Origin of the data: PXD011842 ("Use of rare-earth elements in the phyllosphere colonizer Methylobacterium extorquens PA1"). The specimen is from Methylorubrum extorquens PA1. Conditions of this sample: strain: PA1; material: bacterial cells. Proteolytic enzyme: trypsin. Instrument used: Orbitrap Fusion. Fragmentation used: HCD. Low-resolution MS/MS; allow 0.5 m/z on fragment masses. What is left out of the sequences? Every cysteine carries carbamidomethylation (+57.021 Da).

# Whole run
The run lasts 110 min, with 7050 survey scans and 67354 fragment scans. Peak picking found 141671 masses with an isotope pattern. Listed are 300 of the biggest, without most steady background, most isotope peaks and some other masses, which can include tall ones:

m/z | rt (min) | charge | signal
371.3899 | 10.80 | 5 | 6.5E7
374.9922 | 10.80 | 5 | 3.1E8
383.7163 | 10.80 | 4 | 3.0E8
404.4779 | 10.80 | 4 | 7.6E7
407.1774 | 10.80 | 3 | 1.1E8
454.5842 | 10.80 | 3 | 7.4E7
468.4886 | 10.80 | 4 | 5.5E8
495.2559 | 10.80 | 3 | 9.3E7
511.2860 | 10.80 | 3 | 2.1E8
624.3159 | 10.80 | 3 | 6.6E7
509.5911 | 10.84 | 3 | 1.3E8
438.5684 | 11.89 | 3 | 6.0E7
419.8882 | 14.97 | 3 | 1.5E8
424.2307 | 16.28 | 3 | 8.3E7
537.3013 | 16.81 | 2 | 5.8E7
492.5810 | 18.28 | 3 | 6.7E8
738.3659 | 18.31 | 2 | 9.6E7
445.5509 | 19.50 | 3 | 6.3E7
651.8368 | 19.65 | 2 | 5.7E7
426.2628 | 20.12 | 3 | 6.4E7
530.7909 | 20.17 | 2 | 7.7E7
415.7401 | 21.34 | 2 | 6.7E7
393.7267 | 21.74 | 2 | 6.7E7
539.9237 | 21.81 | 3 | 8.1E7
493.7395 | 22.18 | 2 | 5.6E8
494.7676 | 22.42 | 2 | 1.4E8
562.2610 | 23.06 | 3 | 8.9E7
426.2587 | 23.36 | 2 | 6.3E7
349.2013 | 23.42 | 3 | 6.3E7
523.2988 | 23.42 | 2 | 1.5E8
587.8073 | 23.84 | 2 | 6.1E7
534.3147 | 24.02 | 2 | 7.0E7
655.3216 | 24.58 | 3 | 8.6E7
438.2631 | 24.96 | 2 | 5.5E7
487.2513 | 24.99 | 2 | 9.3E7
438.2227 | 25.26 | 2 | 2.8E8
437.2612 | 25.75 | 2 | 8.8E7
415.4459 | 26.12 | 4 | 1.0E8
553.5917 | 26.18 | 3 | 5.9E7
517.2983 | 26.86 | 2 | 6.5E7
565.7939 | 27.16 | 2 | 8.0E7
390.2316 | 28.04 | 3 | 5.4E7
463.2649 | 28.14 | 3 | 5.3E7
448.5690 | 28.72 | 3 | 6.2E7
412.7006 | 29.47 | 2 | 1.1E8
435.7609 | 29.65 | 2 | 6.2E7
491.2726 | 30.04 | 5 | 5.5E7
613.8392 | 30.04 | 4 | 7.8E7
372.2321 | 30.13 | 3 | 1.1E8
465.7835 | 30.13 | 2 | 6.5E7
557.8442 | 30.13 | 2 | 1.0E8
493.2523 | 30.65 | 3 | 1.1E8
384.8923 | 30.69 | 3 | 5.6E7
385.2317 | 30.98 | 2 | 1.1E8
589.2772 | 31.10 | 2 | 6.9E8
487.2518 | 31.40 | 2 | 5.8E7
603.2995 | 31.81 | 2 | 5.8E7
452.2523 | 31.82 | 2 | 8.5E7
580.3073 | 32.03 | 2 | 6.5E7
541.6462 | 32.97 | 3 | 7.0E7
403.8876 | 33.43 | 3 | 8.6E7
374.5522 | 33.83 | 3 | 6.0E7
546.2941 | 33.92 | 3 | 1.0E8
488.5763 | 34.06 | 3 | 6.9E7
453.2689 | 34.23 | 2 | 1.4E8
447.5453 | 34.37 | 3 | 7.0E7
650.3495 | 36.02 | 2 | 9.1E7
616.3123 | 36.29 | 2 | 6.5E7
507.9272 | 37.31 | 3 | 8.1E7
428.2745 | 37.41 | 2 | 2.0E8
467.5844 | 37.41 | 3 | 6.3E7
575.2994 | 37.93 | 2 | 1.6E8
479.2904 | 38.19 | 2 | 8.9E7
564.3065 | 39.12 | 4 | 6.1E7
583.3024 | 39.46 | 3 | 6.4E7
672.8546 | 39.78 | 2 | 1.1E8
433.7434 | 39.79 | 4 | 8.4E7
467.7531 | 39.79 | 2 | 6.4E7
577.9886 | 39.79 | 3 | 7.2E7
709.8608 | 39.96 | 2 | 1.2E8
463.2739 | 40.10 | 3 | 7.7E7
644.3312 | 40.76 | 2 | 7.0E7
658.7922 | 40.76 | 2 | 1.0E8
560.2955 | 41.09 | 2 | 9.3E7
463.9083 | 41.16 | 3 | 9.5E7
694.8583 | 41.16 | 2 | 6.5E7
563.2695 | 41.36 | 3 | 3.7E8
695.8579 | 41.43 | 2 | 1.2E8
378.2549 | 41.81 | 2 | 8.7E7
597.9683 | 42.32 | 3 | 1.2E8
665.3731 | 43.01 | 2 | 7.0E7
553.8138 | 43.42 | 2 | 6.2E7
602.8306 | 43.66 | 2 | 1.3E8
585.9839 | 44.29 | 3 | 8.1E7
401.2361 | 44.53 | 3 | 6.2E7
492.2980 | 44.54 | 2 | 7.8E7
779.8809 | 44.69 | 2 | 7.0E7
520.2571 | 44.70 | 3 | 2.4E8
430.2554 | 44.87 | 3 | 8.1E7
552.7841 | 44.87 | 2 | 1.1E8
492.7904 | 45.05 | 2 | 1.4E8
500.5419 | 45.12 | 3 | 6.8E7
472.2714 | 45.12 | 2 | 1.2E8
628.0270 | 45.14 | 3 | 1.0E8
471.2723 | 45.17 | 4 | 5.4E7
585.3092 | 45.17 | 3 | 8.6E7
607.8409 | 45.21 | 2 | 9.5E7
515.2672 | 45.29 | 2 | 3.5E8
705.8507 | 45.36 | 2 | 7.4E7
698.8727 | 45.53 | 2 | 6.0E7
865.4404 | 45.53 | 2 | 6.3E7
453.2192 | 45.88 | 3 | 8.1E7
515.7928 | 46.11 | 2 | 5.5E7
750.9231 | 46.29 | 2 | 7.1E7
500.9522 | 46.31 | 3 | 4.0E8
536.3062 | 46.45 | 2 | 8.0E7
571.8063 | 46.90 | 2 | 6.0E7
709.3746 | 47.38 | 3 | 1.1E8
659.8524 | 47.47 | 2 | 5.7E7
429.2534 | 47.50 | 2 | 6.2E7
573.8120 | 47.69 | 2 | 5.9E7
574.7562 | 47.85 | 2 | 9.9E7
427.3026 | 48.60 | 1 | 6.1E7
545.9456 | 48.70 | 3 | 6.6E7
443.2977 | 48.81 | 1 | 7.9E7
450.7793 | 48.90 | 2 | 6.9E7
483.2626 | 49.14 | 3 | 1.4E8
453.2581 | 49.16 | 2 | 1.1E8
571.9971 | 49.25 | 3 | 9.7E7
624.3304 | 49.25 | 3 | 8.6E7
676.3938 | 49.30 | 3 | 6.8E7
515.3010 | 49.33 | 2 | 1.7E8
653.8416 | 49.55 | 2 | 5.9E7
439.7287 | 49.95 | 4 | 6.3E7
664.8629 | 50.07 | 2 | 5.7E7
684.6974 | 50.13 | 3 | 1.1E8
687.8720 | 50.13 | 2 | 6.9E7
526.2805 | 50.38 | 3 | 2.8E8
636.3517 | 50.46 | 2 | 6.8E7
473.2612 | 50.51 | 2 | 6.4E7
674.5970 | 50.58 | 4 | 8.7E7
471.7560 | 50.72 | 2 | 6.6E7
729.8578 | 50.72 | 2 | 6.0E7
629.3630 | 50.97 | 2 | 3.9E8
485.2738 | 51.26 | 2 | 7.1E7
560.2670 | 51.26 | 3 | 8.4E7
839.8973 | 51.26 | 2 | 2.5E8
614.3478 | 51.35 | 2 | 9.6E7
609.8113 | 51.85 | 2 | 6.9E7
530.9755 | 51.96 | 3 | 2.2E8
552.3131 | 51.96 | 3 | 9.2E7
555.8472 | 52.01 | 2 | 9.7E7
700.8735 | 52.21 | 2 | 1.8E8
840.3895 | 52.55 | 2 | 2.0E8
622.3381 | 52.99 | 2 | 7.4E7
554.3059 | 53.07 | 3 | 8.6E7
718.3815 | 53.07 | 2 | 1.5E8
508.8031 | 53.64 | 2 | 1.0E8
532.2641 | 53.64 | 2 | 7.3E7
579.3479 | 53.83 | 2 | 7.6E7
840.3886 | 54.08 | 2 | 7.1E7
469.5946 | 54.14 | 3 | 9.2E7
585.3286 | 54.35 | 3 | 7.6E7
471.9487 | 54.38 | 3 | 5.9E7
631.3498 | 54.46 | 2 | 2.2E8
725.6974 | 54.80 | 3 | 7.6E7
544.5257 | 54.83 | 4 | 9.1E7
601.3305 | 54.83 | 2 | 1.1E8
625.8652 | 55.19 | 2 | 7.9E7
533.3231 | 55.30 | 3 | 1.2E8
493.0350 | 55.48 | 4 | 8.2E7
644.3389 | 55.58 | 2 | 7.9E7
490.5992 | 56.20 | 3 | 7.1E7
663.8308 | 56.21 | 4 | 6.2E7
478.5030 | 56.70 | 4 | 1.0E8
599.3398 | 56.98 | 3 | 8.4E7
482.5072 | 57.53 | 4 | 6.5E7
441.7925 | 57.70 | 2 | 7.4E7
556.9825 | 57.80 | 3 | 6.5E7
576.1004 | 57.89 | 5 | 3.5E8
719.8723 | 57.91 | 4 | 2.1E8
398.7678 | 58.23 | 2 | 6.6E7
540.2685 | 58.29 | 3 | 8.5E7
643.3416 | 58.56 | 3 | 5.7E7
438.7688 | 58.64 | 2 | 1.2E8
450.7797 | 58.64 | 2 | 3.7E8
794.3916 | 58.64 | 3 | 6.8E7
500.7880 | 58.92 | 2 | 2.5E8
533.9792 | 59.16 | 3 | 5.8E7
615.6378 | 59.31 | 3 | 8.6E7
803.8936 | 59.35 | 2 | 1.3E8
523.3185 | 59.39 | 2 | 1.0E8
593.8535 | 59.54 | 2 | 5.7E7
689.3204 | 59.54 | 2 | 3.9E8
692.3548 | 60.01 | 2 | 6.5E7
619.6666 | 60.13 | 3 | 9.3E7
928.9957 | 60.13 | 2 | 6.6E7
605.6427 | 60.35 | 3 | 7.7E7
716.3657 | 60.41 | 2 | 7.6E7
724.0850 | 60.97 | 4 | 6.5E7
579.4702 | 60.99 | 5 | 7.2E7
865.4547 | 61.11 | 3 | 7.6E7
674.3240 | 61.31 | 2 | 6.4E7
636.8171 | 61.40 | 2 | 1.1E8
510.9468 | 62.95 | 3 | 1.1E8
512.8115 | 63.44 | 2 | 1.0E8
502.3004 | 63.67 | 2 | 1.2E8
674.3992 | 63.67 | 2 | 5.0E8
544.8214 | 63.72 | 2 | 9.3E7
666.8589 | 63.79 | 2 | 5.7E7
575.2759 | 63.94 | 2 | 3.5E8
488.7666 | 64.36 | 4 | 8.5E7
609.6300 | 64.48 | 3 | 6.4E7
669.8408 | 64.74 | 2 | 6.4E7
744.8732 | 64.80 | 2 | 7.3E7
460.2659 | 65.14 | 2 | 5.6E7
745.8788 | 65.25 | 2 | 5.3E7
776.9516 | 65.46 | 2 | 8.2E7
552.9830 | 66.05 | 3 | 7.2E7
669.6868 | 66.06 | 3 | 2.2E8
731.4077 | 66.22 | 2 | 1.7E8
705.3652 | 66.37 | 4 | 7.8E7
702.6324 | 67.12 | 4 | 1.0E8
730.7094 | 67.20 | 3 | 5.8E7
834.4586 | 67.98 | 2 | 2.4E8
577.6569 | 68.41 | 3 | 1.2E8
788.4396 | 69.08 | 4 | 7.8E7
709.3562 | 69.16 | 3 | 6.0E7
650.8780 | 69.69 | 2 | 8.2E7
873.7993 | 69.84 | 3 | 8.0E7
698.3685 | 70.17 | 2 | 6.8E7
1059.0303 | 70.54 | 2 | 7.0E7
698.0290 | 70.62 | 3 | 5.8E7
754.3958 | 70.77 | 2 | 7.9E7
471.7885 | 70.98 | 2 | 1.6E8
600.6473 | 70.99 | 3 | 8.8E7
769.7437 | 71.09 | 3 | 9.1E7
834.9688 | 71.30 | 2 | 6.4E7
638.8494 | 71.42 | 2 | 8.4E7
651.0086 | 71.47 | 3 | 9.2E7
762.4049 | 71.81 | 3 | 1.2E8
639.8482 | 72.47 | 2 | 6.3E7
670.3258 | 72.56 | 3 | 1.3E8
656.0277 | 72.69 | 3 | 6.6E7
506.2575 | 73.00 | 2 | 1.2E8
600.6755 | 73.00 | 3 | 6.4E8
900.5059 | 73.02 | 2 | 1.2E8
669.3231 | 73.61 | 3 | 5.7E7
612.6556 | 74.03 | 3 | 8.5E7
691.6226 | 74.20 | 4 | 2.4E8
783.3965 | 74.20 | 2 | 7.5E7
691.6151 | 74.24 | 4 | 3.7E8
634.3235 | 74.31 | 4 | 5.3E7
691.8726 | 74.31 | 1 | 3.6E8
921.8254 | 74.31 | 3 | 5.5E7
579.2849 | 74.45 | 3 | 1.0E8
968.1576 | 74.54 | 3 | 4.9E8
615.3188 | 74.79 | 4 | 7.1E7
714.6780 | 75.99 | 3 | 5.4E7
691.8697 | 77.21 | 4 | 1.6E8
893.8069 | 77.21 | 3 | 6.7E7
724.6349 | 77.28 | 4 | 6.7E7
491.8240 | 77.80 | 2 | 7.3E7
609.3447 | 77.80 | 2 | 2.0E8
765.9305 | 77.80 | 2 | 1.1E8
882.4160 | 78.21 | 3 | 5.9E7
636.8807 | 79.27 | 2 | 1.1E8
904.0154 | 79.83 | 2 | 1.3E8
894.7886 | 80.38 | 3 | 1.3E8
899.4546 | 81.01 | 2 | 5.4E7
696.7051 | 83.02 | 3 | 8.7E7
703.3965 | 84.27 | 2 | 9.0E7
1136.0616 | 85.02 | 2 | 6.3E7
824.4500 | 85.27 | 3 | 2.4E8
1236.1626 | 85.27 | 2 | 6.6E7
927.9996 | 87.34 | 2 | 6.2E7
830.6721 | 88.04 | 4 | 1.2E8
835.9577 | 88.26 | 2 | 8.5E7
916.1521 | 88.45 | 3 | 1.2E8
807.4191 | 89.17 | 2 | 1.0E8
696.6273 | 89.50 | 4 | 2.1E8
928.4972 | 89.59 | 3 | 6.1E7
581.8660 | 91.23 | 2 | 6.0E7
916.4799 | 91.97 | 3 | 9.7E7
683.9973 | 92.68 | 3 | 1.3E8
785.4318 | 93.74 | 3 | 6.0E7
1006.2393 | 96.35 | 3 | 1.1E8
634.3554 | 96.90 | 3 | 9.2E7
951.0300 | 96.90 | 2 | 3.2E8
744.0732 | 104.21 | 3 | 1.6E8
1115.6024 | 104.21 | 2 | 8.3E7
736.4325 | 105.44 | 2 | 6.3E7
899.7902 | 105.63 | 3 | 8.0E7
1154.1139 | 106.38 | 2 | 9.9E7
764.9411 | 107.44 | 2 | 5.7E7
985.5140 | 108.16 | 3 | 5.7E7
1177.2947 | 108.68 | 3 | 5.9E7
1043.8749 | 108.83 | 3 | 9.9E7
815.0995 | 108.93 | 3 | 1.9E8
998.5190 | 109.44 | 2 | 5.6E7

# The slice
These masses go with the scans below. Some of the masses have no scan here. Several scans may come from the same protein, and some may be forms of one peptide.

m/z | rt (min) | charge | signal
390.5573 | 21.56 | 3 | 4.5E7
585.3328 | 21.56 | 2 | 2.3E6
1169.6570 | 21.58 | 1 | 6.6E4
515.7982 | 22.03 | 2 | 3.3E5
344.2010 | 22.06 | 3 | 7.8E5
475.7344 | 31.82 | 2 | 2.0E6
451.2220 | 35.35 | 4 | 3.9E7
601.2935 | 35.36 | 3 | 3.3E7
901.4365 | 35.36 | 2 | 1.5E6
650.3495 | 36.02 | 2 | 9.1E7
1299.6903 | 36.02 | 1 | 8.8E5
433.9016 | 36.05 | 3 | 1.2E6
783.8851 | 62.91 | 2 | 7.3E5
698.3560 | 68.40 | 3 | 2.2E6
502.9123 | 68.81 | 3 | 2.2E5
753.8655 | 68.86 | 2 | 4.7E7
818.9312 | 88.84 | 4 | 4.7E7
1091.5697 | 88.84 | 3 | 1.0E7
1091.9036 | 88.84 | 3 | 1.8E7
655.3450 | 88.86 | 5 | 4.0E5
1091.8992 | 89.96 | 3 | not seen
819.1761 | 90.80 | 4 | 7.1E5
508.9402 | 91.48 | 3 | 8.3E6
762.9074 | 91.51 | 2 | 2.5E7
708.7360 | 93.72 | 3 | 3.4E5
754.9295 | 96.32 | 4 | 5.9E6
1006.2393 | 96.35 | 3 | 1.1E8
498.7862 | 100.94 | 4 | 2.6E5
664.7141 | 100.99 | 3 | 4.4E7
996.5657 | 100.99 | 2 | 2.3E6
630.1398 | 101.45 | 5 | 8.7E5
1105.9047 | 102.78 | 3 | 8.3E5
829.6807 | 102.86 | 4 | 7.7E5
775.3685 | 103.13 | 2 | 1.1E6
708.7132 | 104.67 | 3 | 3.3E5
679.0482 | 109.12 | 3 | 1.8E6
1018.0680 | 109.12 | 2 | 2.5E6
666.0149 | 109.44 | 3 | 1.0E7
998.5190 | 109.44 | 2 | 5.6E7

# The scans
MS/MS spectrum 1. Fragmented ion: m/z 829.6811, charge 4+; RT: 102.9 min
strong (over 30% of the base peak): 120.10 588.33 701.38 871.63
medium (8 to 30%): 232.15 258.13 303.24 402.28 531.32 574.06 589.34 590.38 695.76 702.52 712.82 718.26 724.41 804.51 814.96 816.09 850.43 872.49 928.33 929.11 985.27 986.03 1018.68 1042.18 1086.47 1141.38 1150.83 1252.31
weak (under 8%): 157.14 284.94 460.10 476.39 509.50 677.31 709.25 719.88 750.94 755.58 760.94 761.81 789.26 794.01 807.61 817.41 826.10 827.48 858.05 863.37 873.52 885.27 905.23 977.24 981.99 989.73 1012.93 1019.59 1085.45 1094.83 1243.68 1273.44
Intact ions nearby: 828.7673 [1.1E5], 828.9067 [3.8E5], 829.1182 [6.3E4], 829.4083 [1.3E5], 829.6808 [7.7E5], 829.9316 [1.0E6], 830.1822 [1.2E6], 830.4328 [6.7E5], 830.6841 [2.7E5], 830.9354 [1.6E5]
Leading candidate: (carb)-LTVDAVKEREEWELLNNSQFGLLGEVAGR
Estimated confidence: more likely than not
Protein: Cyclic nucleotide-binding domain-containing protein (eshA, A0A1P8QJB3, Methylorubrum extorquens), if the peptide is right
Matched peaks:
mz,ion
120.10,Imm-F
232.15,y2
258.13,b2
303.24,y3
402.28,y4
531.32,y5
574.06,y11^2
588.33,y6
589.34,y6+i
701.38,y7
702.52,y7+i
724.41,b18^3
814.96,b13^2
816.09,b20^3
871.63,y9 or b14^2
928.33,b15^2
985.27,b16^2
1018.68,y10
1019.59,y10+i
1042.18,b17^2

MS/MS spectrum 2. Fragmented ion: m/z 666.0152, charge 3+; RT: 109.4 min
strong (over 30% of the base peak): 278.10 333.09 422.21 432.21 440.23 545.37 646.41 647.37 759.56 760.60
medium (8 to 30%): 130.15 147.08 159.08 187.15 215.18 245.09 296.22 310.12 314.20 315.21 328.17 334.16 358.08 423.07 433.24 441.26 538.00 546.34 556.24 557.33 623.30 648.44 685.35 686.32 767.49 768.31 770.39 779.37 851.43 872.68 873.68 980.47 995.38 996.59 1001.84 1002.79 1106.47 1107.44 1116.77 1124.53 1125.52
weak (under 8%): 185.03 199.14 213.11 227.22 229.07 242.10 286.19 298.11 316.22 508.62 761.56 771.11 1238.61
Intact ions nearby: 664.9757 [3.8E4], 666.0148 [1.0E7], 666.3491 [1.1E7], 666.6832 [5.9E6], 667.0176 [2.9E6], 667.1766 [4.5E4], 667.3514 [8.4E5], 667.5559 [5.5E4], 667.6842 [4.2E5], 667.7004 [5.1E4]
Leading candidate: SGPPTPDDLDELLTLVWK
Estimated confidence: almost certain
Protein: Cyclic nucleotide-binding domain-containing protein (eshA, A0A1P8QJB3, Methylorubrum extorquens)
Matched peaks:
mz,ion
130.15,y1-17
147.08,y1
159.08,Imm-W
242.10,b3
333.09,y2
422.21,b5-18
432.21,y3
433.24,y3+i
440.23,b5
545.37,y4
546.34,y4+i
646.41,y5
647.37,y5+i
759.56,y6
760.60,y6+i
779.37,y13^2
872.68,y7
873.68,y7+i
995.38,b10
1106.47,b11-18
1116.77,y9
1124.53,b11
1125.52,b11+i

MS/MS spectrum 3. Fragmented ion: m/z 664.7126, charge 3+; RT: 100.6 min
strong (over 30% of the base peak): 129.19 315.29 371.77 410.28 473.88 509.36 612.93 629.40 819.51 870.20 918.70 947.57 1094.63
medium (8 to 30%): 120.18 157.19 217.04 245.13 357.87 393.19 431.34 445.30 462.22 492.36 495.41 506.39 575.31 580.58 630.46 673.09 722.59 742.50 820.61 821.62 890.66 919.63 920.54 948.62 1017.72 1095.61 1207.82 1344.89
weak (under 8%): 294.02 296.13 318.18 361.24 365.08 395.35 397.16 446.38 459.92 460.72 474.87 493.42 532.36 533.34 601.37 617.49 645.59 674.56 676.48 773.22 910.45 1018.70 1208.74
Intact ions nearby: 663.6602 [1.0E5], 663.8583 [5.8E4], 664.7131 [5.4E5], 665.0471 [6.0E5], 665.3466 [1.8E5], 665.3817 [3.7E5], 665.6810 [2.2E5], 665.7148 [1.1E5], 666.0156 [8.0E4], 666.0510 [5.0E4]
Leading candidate: GVPPVVVHLFGAPFITWR
Estimated confidence: almost certain
Protein: Cyclic nucleotide-binding domain-containing protein (eshA, A0A1P8QJB3, Methylorubrum extorquens)
Matched peaks:
mz,ion
120.18,Imm-F
129.19,a2
157.19,b2
361.24,y2
393.19,b8^2
410.28,y6^2
445.30,y3-17
446.38,y3-17+i
462.22,y3
532.36,b6-17
575.31,y4
580.58,y15^3
612.93,y16^3
673.09,y11^2
722.59,y12^2 or y5
819.51,y6
820.61,y6+i
870.20,y15^2
890.66,y7
918.70,y16^2
947.57,y8
948.62,y8+i
1017.72,a10
1094.63,y9
1095.61,y9+i
1207.82,y10
1208.74,y10+i
1344.89,y11

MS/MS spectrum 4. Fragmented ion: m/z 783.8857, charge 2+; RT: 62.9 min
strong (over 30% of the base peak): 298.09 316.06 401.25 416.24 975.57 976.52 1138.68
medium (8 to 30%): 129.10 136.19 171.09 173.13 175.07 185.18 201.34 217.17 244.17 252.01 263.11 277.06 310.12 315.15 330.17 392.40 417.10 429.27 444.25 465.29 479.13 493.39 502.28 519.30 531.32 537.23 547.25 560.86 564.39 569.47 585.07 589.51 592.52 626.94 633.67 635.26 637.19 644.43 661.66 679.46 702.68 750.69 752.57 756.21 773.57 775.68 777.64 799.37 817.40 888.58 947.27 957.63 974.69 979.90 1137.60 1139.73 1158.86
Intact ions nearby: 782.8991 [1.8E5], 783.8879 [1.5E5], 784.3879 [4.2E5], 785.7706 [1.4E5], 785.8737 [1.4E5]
Leading candidate: VTDLYSN(deam)EIDQLR
Estimated confidence: almost certain
Protein: Cyclic nucleotide-binding domain-containing protein (eshA, A0A1P8QJB3, Methylorubrum extorquens)
Matched peaks:
mz,ion
136.19,Imm-Y
173.13,a2
175.07,y1
201.34,b2
298.09,b3-18
316.06,b3
401.25,a4
416.24,y3
417.10,y3+i
429.27,b4
531.32,y4
564.39,a5
592.52,b5
644.43,y5
679.46,b6
773.57,y6
888.58,y7
975.57,y8
976.52,y8+i
1138.68,y9
1139.73,y9+i

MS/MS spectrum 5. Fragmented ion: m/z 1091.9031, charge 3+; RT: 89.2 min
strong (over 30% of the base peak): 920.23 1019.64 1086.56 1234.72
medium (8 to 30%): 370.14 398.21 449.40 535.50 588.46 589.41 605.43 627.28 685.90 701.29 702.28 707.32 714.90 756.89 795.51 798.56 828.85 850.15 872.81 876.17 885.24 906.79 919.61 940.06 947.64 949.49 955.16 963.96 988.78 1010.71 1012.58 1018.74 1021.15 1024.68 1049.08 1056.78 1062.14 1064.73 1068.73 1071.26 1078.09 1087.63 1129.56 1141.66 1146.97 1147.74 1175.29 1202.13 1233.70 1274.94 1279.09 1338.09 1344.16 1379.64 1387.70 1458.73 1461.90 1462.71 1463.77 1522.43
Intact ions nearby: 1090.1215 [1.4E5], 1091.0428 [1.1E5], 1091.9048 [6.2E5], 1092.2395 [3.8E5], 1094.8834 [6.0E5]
Leading candidate: LTVDAVKEREEWELLN(deam)NSQFGLLGEVAGR
Estimated confidence: about even
Alternative assignments: LTVDAVKEREEWELLNN(deam)SQFGLLGEVAGR - less likely; LTVDAVKEREEWELLNNSQFGLLGEVAGR selected as M+1 - less likely
Protein: Cyclic nucleotide-binding domain-containing protein (eshA, A0A1P8QJB3, Methylorubrum extorquens), if the peptide is right
Matched peaks (best match):
mz,ion
588.46,y6
850.15,b14^2 or y22^3
906.79,b15^2
949.49,y25^3
955.16,b16-18^2
963.96,b16^2
1018.74,y10
1021.15,b17^2
1064.73,b18^2
1141.66,b10
1202.13,b20^2
1233.70,y12
1344.16,b23^2
1387.70,y24^2

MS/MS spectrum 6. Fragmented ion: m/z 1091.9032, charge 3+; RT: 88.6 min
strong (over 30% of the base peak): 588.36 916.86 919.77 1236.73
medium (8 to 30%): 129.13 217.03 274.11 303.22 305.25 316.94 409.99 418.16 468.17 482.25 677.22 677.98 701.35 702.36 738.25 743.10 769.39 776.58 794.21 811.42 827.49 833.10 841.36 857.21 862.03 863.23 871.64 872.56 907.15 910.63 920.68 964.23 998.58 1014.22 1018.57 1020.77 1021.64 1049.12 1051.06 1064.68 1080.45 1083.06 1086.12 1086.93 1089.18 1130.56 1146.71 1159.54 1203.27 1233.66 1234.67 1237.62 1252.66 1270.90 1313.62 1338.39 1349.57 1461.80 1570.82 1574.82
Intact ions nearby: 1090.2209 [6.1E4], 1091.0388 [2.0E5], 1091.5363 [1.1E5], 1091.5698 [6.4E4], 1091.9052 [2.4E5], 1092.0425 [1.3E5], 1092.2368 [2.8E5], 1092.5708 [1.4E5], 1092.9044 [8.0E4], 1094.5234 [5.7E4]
Leading candidate: LTVDAVKEREEWELLNNSQFGLLGEVAGR selected as M+1
Estimated confidence: about even
Protein: Cyclic nucleotide-binding domain-containing protein (eshA, A0A1P8QJB3, Methylorubrum extorquens), if the peptide is right
Matched peaks:
mz,ion
303.22,y3
482.25,b5-18
588.36,y6
701.35,y7
871.64,y9
1018.57,y10
1020.77,b17^2
1146.71,y11
1233.66,y12
1252.66,b11-18
1461.80,y14
1574.82,y15

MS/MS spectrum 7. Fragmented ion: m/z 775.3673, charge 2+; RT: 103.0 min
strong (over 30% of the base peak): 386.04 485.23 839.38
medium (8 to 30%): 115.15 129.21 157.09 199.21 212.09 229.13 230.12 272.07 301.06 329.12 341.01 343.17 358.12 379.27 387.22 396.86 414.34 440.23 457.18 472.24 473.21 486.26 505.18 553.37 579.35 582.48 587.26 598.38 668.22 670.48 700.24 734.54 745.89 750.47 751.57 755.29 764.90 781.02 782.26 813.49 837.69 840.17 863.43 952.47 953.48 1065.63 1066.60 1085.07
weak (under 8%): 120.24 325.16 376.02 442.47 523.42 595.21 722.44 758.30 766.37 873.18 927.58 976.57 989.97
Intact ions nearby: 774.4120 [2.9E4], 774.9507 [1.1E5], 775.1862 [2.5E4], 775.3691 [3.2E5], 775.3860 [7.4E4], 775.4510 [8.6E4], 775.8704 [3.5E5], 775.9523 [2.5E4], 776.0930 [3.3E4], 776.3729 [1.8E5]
Leading candidate: (carb)-LDNVLLGNYHDYA
Estimated confidence: highly likely
Protein: Cyclic nucleotide-binding domain-containing protein (eshA, A0A1P8QJB3, Methylorubrum extorquens)
Matched peaks:
mz,ion
129.21,a1
157.09,b1
272.07,b2
358.12,a3
386.04,b3
387.22,b3+i
457.18,a4
485.23,b4
486.26,b4+i
505.18,y4
598.38,b5
668.22,y5
750.47,b7-18
751.57,b7-18+i
766.37,prec-18^2
782.26,y6
839.38,y7
952.47,y8
953.48,y8+i
1065.63,y9
1066.60,y9+i

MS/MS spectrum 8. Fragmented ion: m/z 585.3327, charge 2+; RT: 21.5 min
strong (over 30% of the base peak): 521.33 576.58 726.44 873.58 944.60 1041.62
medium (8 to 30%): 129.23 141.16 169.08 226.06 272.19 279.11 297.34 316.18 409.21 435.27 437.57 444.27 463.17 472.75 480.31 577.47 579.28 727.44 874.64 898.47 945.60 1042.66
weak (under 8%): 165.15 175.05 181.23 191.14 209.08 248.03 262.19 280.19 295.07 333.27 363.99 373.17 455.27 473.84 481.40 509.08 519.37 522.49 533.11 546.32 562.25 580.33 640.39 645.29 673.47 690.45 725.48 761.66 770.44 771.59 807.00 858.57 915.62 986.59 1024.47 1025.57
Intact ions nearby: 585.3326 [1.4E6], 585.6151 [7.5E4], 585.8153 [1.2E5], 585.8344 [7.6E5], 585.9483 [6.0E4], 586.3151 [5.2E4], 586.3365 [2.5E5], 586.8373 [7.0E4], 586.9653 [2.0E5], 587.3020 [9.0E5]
Leading candidate: KPAFFVAHPR
Estimated confidence: almost certain
Protein: Cyclic nucleotide-binding domain-containing protein (eshA, A0A1P8QJB3, Methylorubrum extorquens)
Matched peaks:
mz,ion
175.05,y1
209.08,b2-17
226.06,b2
272.19,y2
279.11,b3-18
297.34,b3
409.21,y3
437.57,y7^2
444.27,b4
463.17,y4-17
472.75,y8^2
480.31,y4
481.40,y4+i
521.33,y9^2
562.25,y5-17
576.58,prec-18^2
579.28,y5
580.33,y5+i
673.47,b6-17
690.45,b6
726.44,y6
727.44,y6+i
873.58,y7
874.64,y7+i
898.47,b8
944.60,y8
945.60,y8+i
1024.47,y9-17
1041.62,y9
1042.66,y9+i

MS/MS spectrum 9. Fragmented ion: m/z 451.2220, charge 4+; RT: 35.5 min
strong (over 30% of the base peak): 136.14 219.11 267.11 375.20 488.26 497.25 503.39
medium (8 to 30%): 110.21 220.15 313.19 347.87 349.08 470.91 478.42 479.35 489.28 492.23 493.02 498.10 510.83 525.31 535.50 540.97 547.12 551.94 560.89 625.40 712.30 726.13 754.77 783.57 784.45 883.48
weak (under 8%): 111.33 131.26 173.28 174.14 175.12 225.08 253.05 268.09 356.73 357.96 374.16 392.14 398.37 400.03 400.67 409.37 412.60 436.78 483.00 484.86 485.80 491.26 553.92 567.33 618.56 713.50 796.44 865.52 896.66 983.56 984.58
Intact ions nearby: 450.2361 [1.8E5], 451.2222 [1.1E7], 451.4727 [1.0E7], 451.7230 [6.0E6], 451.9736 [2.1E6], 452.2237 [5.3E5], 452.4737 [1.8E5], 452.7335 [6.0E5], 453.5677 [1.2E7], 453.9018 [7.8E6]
Leading candidate: YMGTNDHSIASHLVTR
Estimated confidence: almost certain
Protein: Cyclic nucleotide-binding domain-containing protein (eshA, A0A1P8QJB3, Methylorubrum extorquens)
Matched peaks:
mz,ion
136.14,Imm-Y
267.11,a2
313.19,y5^2
356.73,y6^2
375.20,y3
488.26,y4
489.28,y4+i
492.23,y9^2
503.39,y14^3
547.12,y15^3
551.94,y10-18^2
560.89,y10^2
567.33,b5
625.40,y5
712.30,y6
713.50,y6+i
726.13,y13^2
754.77,y14^2 or b14-18^2
783.57,y7
784.45,y7+i
983.56,y9

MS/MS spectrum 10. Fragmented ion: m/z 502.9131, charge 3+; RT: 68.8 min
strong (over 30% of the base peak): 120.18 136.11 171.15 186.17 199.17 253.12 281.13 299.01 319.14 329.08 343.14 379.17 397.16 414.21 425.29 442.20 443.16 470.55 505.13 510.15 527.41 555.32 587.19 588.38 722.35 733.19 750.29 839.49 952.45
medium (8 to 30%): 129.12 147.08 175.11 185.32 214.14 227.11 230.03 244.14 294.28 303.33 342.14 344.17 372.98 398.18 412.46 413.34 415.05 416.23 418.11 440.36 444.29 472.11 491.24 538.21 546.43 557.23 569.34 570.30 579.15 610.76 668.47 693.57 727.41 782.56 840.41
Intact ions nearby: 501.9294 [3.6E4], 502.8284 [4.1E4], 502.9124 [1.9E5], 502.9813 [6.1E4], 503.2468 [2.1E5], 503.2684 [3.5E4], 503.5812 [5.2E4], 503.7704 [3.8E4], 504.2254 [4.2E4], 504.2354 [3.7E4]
Against scan 7, the neutral mass is about 43.00 Da lighter. The peaks in common include that scan's y4 and y8. Shifted by that mass: scan 7's b3 to 343.14, b4 to 442.20, b5 to 555.32.
Leading candidate: LDNVLLGNYHDYA
Estimated confidence: almost certain
Protein: Cyclic nucleotide-binding domain-containing protein (eshA, A0A1P8QJB3, Methylorubrum extorquens)
Matched peaks:
mz,ion
136.11,Imm-Y
253.12,y2
343.14,b3
442.20,b4
443.16,b4+i
505.13,y4
555.32,b5
668.47,b6
839.49,b8
840.41,b8+i
952.45,y8

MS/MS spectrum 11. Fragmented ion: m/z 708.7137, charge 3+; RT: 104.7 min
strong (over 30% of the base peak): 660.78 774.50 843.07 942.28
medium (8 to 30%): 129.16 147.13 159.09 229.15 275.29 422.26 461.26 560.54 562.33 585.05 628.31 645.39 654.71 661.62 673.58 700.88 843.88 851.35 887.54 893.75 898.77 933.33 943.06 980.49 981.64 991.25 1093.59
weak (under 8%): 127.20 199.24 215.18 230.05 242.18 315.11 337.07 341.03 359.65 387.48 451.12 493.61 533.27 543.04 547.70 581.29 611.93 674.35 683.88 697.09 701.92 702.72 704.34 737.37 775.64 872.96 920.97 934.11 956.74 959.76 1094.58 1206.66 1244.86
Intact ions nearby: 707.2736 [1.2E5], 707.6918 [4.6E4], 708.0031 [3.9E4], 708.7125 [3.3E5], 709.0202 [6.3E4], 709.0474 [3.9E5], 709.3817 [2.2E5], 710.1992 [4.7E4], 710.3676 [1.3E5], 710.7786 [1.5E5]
Compared with scan 2, this peptide measures about 128.10 Da heavier. Recurring here: scan 2's b3 and y1. Moved by the same mass: that scan's y2 to 461.26 (y3 here), y3 to 560.54 (y4 here), y4 to 673.58 (y5 here), y5 to 774.50 (y6 here), y6 to 887.54 (y7 here).
Leading candidate: SGPPTPDDLDELLTLVWKK
Estimated confidence: almost certain
Protein: Cyclic nucleotide-binding domain-containing protein (eshA, A0A1P8QJB3, Methylorubrum extorquens)
Matched peaks:
mz,ion
129.16,y1-18
147.13,y1
159.09,Imm-W
242.18,b3
275.29,y2
422.26,b5-18
461.26,y3
560.54,y4
562.33,y14^3
628.31,y16^3
660.78,y17^3
673.58,y5
774.50,y6
775.64,y6+i
843.07,y14^2
887.54,y7
893.75,y15^2
942.28,y16^2
980.49,b18-18^2
1244.86,y10

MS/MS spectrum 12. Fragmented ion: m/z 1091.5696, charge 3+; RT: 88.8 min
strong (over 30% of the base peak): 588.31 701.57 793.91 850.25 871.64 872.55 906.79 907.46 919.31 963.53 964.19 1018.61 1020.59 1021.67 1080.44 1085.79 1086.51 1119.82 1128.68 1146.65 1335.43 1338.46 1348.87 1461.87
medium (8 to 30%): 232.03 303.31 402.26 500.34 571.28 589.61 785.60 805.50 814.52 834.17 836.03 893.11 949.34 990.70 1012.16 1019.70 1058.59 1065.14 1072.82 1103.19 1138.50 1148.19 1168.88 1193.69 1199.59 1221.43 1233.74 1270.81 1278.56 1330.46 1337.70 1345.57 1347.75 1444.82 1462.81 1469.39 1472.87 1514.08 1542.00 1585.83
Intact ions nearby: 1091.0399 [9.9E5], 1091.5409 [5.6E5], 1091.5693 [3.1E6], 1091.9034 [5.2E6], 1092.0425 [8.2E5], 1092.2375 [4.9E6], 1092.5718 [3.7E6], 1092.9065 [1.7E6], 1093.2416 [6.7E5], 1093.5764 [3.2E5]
Leading candidate: LTVDAVKEREEWELLNNSQFGLLGEVAGR
Estimated confidence: almost certain
Protein: Cyclic nucleotide-binding domain-containing protein (eshA, A0A1P8QJB3, Methylorubrum extorquens)
Matched peaks:
mz,ion
232.03,y2
303.31,y3
402.26,y4
500.34,b5
588.31,y6
701.57,y7
814.52,y8
850.25,b14^2
871.64,y9
872.55,y9+i
906.79,b15^2
963.53,b16^2
1018.61,y10
1019.70,y10+i
1020.59,b17^2 or y27^3
1085.79,prec-18^3
1146.65,y11
1221.43,b21-18^2
1233.74,y12
1270.81,b11
1337.70,y23^2
1347.75,y13
1444.82,y14-17
1461.87,y14
1462.81,y14+i
1585.83,b13

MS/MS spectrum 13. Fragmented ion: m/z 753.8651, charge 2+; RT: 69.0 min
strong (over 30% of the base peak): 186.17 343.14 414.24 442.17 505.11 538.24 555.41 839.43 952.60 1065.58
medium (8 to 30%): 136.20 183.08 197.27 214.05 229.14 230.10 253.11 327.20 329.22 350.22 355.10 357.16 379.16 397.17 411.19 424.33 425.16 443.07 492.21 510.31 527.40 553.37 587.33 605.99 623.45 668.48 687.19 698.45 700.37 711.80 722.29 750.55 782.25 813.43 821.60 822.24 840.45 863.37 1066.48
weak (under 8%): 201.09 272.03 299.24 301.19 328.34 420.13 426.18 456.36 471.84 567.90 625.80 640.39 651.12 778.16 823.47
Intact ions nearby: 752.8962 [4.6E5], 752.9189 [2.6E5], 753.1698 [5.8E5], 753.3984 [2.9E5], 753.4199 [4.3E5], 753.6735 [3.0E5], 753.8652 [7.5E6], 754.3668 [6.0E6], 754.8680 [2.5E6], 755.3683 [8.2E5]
Same neutral mass as scan 10, in a different charge state and at about the same time. The peaks in common include scan 10's b3, b4, b5, y2, y4 and y8.
Leading candidate: LDNVLLGNYHDYA
Estimated confidence: almost certain
Protein: Cyclic nucleotide-binding domain-containing protein (eshA, A0A1P8QJB3, Methylorubrum extorquens)
Matched peaks:
mz,ion
136.20,Imm-Y
201.09,a2
229.14,b2
253.11,y2
343.14,b3
350.22,y3-18
414.24,a4
420.13,y7^2
424.33,b4-18
425.16,b4-17
442.17,b4
443.07,b4+i
505.11,y4
527.40,a5
538.24,b5-17
555.41,b5
668.48,b6 or y5
782.25,y6
821.60,b8-18
839.43,y7
840.45,y7+i
952.60,y8
1065.58,y9
1066.48,y9+i

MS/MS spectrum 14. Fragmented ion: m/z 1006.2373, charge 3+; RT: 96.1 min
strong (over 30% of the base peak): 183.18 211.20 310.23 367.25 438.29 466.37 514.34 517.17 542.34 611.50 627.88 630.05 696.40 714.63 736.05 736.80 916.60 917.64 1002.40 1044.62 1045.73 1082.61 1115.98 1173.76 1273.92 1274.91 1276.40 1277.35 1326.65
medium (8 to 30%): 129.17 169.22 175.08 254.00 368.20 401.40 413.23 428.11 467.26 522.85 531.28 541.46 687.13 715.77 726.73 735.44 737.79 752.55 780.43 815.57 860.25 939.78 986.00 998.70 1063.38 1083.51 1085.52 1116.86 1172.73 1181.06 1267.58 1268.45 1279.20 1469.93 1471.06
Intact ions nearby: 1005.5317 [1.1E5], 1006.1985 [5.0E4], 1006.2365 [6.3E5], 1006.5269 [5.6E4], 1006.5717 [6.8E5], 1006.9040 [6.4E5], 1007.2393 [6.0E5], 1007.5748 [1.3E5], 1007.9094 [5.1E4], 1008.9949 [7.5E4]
Leading candidate: GVPLVPSDKLPIDTDPVTGAQTTSILLLR
Estimated confidence: almost certain
Protein: Cyclic nucleotide-binding domain-containing protein (eshA, A0A1P8QJB3, Methylorubrum extorquens)
Matched peaks:
mz,ion
129.17,a2
175.08,y1
254.00,b3
367.25,b4
368.20,b4+i
401.40,y3
466.37,b5
467.26,b5+i
514.34,y4
522.85,y9^2
687.13,y13^2
714.63,y6
726.73,y14-18^2
735.44,y14^2
815.57,y7
916.60,y8
1044.62,y9
1115.98,y10
1116.86,y10+i
1172.73,y11
1273.92,y12
1274.91,y12+i
1276.40,y24^2
1469.93,y14
1471.06,y14+i

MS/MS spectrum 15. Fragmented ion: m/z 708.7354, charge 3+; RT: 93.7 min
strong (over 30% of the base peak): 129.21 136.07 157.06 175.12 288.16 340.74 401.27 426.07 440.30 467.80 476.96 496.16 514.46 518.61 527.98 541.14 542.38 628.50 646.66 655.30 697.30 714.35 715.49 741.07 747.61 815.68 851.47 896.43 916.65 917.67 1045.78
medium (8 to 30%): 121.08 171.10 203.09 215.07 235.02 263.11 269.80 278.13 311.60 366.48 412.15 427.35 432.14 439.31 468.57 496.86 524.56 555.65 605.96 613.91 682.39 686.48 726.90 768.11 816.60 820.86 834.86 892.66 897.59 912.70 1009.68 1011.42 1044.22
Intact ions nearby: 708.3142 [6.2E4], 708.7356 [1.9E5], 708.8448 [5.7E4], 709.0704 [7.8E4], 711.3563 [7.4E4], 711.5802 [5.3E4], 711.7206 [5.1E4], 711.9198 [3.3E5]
Against scan 14, the neutral mass is about 892.51 Da lighter. The peaks in common include that scan's y1, y3, y4, y6, y7 and y8.
Leading candidate: LPIDTDPVTGAQTTSILLLR
Estimated confidence: almost certain
Protein: Cyclic nucleotide-binding domain-containing protein (eshA, A0A1P8QJB3, Methylorubrum extorquens)
Matched peaks:
mz,ion
157.06,y1-18
175.12,y1
288.16,y2
401.27,y3
439.31,b4
514.46,y4
541.14,b11^2
655.30,b6 or b13^2
714.35,y6
815.68,y7
816.60,y7+i
851.47,b8
916.65,y8
917.67,y8+i
1009.68,b10

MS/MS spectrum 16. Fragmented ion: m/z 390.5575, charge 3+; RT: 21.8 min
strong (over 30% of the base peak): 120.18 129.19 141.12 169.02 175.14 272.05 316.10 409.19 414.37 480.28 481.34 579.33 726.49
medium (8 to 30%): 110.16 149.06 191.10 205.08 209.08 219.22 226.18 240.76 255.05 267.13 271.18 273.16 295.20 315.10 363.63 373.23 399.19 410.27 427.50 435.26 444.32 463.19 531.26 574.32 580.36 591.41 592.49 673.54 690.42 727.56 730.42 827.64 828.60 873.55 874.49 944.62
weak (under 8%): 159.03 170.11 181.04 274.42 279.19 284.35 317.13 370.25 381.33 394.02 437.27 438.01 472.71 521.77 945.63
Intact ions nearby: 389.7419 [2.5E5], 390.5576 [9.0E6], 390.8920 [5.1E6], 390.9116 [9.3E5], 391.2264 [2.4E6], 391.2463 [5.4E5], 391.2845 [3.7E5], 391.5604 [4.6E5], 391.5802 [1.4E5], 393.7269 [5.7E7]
The same neutral mass as scan 8, in a different charge state and at about the same time. Shared peaks include that scan's y4, y5, y6, y7, y7^2, y8, y8^2 and y9^2.
Leading candidate: KPAFFVAHPR
Estimated confidence: almost certain
Protein: Cyclic nucleotide-binding domain-containing protein (eshA, A0A1P8QJB3, Methylorubrum extorquens)
Matched peaks:
mz,ion
110.16,Imm-H
120.18,Imm-F
149.06,b3^2
175.14,y1
209.08,b2-17
226.18,b2
240.76,y4^2
272.05,y2
279.19,b3-18
363.63,y6^2
381.33,b7^2
409.19,y3
410.27,y3+i
437.27,y7^2
444.32,b4
463.19,y4-17
472.71,y8^2
480.28,y4
481.34,y4+i
521.77,y9^2
579.33,y5
580.36,y5+i
591.41,b5
690.42,b6
726.49,y6
727.56,y6+i
873.55,y7
874.49,y7+i
944.62,y8
945.63,y8+i

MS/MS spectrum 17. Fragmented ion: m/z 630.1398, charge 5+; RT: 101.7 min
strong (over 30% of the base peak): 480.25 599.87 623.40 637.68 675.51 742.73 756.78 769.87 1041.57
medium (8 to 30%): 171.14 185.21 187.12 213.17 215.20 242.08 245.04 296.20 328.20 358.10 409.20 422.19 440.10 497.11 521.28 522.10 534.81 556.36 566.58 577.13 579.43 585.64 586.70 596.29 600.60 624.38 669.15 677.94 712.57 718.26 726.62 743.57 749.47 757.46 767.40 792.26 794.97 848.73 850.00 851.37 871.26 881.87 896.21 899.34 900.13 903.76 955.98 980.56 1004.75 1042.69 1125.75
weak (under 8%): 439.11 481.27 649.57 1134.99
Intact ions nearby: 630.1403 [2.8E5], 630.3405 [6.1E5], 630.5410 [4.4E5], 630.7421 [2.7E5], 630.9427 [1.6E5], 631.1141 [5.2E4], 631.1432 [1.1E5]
Relative to scan 8, the neutral mass is about 1977.01 Da heavier. The peaks in common include that scan's y3, y4, y5, y9 and y9^2.
Leading candidate: SGPPTPDDLDELLTLVWKKPAFFVAHPR
Estimated confidence: almost certain
Protein: Cyclic nucleotide-binding domain-containing protein (eshA, A0A1P8QJB3, Methylorubrum extorquens)
Matched peaks:
mz,ion
242.08,b3
409.20,y3
422.19,b5-18
440.10,b5
480.25,y4
481.27,y4+i
521.28,y9^2
579.43,y5
585.64,y10^2
599.87,y15^3
637.68,y16^3
649.57,y11^2
675.51,y17^3
726.62,b14^2 or y6
742.73,y12^2
756.78,y19^3
767.40,b8
792.26,y13^2
848.73,y14^2
899.34,y15^2
955.98,y16^2
980.56,b18-18^2
1041.57,y9
1042.69,y9+i

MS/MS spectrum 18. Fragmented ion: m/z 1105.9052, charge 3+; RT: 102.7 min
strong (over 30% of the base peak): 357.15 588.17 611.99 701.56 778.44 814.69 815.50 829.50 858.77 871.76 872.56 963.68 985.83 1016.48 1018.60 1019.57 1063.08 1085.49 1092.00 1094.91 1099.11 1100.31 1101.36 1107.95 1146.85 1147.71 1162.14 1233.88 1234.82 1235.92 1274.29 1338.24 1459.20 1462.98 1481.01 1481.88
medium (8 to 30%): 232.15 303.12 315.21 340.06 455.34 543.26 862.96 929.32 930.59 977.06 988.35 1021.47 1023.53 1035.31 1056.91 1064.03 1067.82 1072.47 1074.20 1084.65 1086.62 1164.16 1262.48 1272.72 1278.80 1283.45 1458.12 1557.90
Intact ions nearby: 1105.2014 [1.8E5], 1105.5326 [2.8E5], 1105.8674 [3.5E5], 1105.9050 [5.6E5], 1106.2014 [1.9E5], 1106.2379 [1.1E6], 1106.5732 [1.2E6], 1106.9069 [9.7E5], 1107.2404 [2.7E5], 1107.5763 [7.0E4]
Leading candidate: (carb)-LTVDAVKEREEWELLNNSQFGLLGEVAGR
Estimated confidence: less likely
Protein: Cyclic nucleotide-binding domain-containing protein (eshA, A0A1P8QJB3, Methylorubrum extorquens), if the peptide is right
Matched peaks:
mz,ion
232.15,y2
303.12,y3
543.26,b5
701.56,y7
814.69,y8
871.76,y9 or b14^2
929.32,b24^3
1018.60,y10
1085.49,b18^2
1100.31,prec-18^3
1146.85,y11
1233.88,y12
1234.82,y12+i
1458.12,b25^2
1557.90,y15-17

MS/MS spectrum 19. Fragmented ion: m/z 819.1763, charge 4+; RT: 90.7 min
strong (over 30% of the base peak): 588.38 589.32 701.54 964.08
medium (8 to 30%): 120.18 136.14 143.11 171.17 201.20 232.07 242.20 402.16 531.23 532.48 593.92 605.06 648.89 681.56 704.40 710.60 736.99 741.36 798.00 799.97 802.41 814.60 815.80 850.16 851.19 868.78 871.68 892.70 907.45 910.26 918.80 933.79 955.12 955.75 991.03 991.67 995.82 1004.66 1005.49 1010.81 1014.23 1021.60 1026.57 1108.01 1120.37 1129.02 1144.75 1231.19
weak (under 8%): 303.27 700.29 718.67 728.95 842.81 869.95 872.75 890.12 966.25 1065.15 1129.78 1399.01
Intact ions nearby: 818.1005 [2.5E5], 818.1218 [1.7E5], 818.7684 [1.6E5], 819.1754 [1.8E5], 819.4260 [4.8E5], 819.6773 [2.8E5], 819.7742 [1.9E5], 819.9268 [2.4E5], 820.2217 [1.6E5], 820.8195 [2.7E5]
Compared with scan 12, this peptide measures about 0.99 Da heavier. Shared peaks include that scan's b14^2, y2, y3, y4, y6, y7, y8 and y9.
Leading candidate: LTVDAVKEREEWELLN(deam)NSQFGLLGEVAGR
Estimated confidence: more likely than not
Alternative assignments: LTVDAVKEREEWELLNN(deam)SQFGLLGEVAGR - less likely
Protein: Cyclic nucleotide-binding domain-containing protein (eshA, A0A1P8QJB3, Methylorubrum extorquens), if the peptide is right
Matched peaks (best match):
mz,ion
120.18,Imm-F
232.07,y2
303.27,y3
402.16,y4
531.23,y5
588.38,y6
589.32,y6+i
701.54,y7
728.95,b12^2
814.60,y8
850.16,b14^2
871.68,y9
872.75,y9+i
892.70,y23^3
955.12,b16-18^2
964.08,b16^2
1129.02,b19^2

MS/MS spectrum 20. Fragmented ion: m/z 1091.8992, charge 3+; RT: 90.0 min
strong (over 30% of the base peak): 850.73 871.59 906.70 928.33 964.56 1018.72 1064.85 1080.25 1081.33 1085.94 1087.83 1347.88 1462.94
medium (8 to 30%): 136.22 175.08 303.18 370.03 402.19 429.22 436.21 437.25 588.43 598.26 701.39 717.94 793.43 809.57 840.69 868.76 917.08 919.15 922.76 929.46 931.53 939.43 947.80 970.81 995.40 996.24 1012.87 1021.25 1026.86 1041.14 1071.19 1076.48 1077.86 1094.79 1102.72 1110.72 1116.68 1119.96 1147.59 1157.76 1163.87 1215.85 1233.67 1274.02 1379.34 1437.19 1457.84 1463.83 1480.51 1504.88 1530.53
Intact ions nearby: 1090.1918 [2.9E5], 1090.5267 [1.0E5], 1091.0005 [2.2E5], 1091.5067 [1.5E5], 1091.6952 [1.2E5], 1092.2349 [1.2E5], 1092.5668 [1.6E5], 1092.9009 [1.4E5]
Compared with scan 12, the neutral mass is about 0.99 Da heavier. Recurring here: that scan's b15^2, y3, y6, y7, y9, y10, y12 and y13.
Leading candidate: LTVDAVKEREEWELLN(deam)NSQFGLLGEVAGR
Estimated confidence: about even
Alternative assignments: LTVDAVKEREEWELLNN(deam)SQFGLLGEVAGR - less likely
Protein: Cyclic nucleotide-binding domain-containing protein (eshA, A0A1P8QJB3, Methylorubrum extorquens)
Matched peaks (best match):
mz,ion
303.18,y3
588.43,y6
701.39,y7
871.59,y9
906.70,b15^2
1018.72,y10
1021.25,b17^2
1064.85,b18^2
1085.94,prec-18^3
1215.85,y12-18
1233.67,y12
1347.88,y13
1437.19,b25^2
1462.94,y14
1463.83,y14+i
1530.53,y27^2

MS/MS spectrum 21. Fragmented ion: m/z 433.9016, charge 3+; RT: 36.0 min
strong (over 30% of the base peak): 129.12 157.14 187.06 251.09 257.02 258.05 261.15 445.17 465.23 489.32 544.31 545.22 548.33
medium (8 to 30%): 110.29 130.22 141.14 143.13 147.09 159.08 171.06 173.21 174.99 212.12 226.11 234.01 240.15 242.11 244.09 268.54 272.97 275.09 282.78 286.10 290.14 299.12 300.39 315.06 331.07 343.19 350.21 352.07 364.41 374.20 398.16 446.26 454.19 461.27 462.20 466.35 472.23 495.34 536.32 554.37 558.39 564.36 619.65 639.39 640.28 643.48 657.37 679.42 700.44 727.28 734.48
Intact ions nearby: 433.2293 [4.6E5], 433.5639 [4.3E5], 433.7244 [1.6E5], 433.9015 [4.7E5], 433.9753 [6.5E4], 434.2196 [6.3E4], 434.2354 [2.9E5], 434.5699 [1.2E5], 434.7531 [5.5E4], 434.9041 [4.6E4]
Leading candidate: VGEGEQGVVGLQK
Estimated confidence: almost certain
Protein: Cyclic nucleotide-binding domain-containing protein (eshA, A0A1P8QJB3, Methylorubrum extorquens)
Matched peaks:
mz,ion
129.12,a2 or y1-18
147.09,y1
157.14,b2
275.09,y2
286.10,b3
343.19,b4
445.17,y4
446.26,y4+i
454.19,b5-18
472.23,b5
544.31,y5
545.22,y5+i
643.48,y6
700.44,y7

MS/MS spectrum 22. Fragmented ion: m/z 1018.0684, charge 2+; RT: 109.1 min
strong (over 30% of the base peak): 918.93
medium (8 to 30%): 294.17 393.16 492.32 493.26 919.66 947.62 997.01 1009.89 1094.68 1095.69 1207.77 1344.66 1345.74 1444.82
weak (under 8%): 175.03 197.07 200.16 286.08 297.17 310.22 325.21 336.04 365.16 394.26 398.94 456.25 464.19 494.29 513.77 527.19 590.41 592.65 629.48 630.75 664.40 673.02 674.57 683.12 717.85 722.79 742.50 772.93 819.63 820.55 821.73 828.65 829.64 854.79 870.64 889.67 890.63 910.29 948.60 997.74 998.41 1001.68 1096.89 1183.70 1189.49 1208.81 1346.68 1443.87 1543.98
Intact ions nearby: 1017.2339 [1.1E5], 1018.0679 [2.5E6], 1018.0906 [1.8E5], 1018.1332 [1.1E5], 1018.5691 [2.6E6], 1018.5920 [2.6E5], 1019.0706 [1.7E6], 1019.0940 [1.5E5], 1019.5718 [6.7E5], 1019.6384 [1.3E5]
Relative to scan 3, the neutral mass is about 43.01 Da heavier. Shared peaks include scan 3's y6, y7, y8, y9, y10, y11 and y16^2. Moved by the same mass: scan 3's b2 to 200.16.
Leading candidate: (carb)-GVPPVVVHLFGAPFITWR
Estimated confidence: highly likely
Protein: Cyclic nucleotide-binding domain-containing protein (eshA, A0A1P8QJB3, Methylorubrum extorquens)
Matched peaks:
mz,ion
200.16,b2
297.17,b3
394.26,b4
819.63,y6
820.55,y6+i
821.73,y14^2
828.65,b8
890.63,y7
918.93,y16^2
947.62,y8
948.60,y8+i
1009.89,prec-17^2
1094.68,y9
1207.77,y10
1208.81,y10+i
1344.66,y11
1443.87,y12

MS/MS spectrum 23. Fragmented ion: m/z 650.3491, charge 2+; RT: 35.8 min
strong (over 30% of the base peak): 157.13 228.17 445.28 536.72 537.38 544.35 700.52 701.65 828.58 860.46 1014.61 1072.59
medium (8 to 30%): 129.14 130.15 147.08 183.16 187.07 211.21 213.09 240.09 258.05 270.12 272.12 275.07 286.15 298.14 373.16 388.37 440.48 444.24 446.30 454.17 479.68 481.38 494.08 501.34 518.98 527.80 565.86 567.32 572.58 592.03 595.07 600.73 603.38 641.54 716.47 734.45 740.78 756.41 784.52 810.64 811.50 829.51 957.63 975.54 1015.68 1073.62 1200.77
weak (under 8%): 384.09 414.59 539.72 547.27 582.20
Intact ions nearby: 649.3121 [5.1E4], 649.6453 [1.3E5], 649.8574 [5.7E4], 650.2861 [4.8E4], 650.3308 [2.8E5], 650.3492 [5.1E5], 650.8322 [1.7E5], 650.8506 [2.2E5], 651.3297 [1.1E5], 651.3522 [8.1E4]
Same neutral mass as scan 21, in a different charge state and at about the same time. Shared peaks include that scan's b2, b3, y1, y2, y4, y5 and y7.
Leading candidate: VGEGEQGVVGLQK
Estimated confidence: almost certain
Protein: Cyclic nucleotide-binding domain-containing protein (eshA, A0A1P8QJB3, Methylorubrum extorquens)
Matched peaks:
mz,ion
129.14,a2 or y1-18
147.08,y1
157.13,b2
275.07,y2
286.15,b3
388.37,y3
414.59,y8^2
444.24,a5
445.28,y4
446.30,y4+i
454.17,b5-18
544.35,y5
572.58,y11^2
582.20,b6-18
641.54,prec-18^2
700.52,y7
701.65,y7+i
756.41,b8
811.50,y8-17
828.58,y8
829.51,y8+i
957.63,y9
1014.61,y10
1015.68,y10+i
1200.77,y12

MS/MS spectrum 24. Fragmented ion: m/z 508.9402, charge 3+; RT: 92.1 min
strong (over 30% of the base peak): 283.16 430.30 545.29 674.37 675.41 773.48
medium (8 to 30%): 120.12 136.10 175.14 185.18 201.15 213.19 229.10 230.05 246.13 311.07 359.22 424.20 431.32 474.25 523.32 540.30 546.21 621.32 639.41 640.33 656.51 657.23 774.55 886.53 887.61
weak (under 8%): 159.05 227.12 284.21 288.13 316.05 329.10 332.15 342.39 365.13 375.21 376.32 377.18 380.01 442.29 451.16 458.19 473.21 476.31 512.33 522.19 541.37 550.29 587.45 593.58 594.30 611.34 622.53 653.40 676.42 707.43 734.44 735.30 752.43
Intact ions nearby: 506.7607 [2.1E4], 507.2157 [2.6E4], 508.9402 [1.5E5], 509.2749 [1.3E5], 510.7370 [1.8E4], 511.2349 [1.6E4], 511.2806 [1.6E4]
Leading candidate: YFSAAVLVEDAIAR
Estimated confidence: almost certain
Protein: Cyclic nucleotide-binding domain-containing protein (eshA, A0A1P8QJB3, Methylorubrum extorquens)
Matched peaks:
mz,ion
120.12,Imm-F
136.10,Imm-Y
175.14,y1
229.10,y2-17
246.13,y2
283.16,a2
311.07,b2
359.22,y3
430.30,y4
431.32,y4+i
522.19,b5-18
540.30,b5
545.29,y5
546.21,y5+i
611.34,a6
621.32,b6-18
639.41,b6
674.37,y6
675.41,y6+i
734.44,b7-18
752.43,b7
773.48,y7
774.55,y7+i
886.53,y8

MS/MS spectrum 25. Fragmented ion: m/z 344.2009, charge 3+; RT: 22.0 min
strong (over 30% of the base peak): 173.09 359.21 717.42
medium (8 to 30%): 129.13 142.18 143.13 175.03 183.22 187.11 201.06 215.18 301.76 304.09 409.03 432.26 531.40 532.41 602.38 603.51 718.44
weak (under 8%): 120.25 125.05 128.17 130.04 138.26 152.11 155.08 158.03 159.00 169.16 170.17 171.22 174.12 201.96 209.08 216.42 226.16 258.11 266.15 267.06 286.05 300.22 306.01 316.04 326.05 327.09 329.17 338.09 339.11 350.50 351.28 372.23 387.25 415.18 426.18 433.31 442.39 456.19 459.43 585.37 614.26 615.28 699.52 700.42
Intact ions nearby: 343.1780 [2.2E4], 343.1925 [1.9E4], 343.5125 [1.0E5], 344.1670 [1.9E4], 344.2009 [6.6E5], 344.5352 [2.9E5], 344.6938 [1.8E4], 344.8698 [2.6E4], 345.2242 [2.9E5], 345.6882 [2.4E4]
Leading candidate: LTVDAVKER
Estimated confidence: almost certain
Protein: Cyclic nucleotide-binding domain-containing protein (eshA, A0A1P8QJB3, Methylorubrum extorquens)
Matched peaks:
mz,ion
175.03,y1
187.11,a2
215.18,b2
266.15,y4^2
301.76,y5^2
304.09,y2
359.21,y6^2
409.03,y7^2
432.26,y3
433.31,y3+i
531.40,y4
602.38,y5
603.51,y5+i
717.42,y6
718.44,y6+i

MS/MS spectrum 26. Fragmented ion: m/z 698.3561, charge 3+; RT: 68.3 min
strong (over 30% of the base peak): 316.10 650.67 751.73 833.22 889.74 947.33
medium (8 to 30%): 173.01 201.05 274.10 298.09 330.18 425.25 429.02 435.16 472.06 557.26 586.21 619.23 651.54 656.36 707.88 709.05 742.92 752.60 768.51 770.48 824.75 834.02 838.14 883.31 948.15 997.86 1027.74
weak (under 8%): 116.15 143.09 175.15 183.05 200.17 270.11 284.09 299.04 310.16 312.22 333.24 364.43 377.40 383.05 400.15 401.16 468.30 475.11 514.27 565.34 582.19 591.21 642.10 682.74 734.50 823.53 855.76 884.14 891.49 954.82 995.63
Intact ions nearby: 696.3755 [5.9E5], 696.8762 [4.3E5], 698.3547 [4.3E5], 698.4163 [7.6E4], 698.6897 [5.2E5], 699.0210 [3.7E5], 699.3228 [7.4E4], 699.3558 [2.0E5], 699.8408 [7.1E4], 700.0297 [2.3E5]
Leading candidate: VTDLYSN(deam)EIDQLREQIR
Estimated confidence: about even
Alternative assignments: VTDLYSNEIDQLREQ(deam)IR - less likely; VTDLYSNEIDQ(deam)LREQIR - less likely
Protein: Cyclic nucleotide-binding domain-containing protein (eshA, A0A1P8QJB3, Methylorubrum extorquens)
Matched peaks (best match):
mz,ion
173.01,a2
175.15,y1
183.05,b2-18
201.05,b2
270.11,y2-18
298.09,b3-18
316.10,b3
472.06,y7^2
586.21,y9^2
650.67,y10^2
707.88,y11^2
751.73,y12^2
833.22,y13^2
889.74,y14^2
947.33,y15^2
997.86,y16^2

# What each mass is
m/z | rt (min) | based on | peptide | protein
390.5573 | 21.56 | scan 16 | KPAFFVAHPR | eshA
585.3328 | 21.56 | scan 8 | KPAFFVAHPR | eshA
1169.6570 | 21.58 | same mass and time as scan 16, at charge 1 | KPAFFVAHPR | eshA
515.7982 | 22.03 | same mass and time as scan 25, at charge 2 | LTVDAVKER | eshA
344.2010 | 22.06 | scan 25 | LTVDAVKER | eshA
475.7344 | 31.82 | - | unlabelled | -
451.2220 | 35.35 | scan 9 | YMGTNDHSIASHLVTR | eshA
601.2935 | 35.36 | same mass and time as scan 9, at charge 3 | YMGTNDHSIASHLVTR | eshA
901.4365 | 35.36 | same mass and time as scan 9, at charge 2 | YMGTNDHSIASHLVTR | eshA
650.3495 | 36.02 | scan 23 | VGEGEQGVVGLQK | eshA
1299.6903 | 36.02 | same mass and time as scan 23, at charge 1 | VGEGEQGVVGLQK | eshA
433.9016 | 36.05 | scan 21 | VGEGEQGVVGLQK | eshA
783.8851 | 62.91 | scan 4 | VTDLYSN(deam)EIDQLR | eshA
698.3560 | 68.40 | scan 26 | VTDLYSN(deam)EIDQLREQIR (site uncertain) | eshA
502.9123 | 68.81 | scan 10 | LDNVLLGNYHDYA | eshA
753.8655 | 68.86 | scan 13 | LDNVLLGNYHDYA | eshA
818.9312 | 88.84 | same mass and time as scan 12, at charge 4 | LTVDAVKEREEWELLNNSQFGLLGEVAGR | eshA
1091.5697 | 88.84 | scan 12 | LTVDAVKEREEWELLNNSQFGLLGEVAGR | eshA
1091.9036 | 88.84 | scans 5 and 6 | LTVDAVKEREEWELLN(deam)NSQFGLLGEVAGR (uncertain) | eshA, if the peptide is right
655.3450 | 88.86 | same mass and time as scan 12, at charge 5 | LTVDAVKEREEWELLNNSQFGLLGEVAGR | eshA
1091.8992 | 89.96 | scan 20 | LTVDAVKEREEWELLN(deam)NSQFGLLGEVAGR (site uncertain) | eshA
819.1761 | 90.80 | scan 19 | LTVDAVKEREEWELLN(deam)NSQFGLLGEVAGR (uncertain) | eshA, if the peptide is right
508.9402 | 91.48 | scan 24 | YFSAAVLVEDAIAR | eshA
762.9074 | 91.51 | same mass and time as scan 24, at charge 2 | YFSAAVLVEDAIAR | eshA
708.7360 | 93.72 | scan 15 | LPIDTDPVTGAQTTSILLLR | eshA
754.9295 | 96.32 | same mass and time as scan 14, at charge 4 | GVPLVPSDKLPIDTDPVTGAQTTSILLLR | eshA
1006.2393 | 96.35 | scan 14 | GVPLVPSDKLPIDTDPVTGAQTTSILLLR | eshA
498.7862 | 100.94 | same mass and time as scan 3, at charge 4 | GVPPVVVHLFGAPFITWR | eshA
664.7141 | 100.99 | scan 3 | GVPPVVVHLFGAPFITWR | eshA
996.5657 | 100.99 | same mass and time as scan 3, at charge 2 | GVPPVVVHLFGAPFITWR | eshA
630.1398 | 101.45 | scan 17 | SGPPTPDDLDELLTLVWKKPAFFVAHPR | eshA
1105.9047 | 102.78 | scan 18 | (carb)-LTVDAVKEREEWELLNNSQFGLLGEVAGR (only a guess) | eshA, if the peptide is right
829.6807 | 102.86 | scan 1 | (carb)-LTVDAVKEREEWELLNNSQFGLLGEVAGR (uncertain) | eshA, if the peptide is right
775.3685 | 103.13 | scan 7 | (carb)-LDNVLLGNYHDYA | eshA
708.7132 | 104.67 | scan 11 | SGPPTPDDLDELLTLVWKK | eshA
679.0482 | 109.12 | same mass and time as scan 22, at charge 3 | (carb)-GVPPVVVHLFGAPFITWR | eshA
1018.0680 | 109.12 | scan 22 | (carb)-GVPPVVVHLFGAPFITWR | eshA
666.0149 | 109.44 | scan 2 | SGPPTPDDLDELLTLVWK | eshA
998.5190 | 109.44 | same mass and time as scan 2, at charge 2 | SGPPTPDDLDELLTLVWK | eshA

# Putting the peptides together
- Scans 2, 3, 4, 7, 8, 9, 10, 11, 12, 13, 14, 15, 16, 17, 20, 21, 22, 23, 24, 25 and 26: 15 peptides of Cyclic nucleotide-binding domain-containing protein (eshA, A0A1P8QJB3, Methylorubrum extorquens). These scans cover residues 255-300, 307-334, 347-406 and 421-463 of its 463 residues. Scans 1, 5, 6, 18 and 19 may belong here too.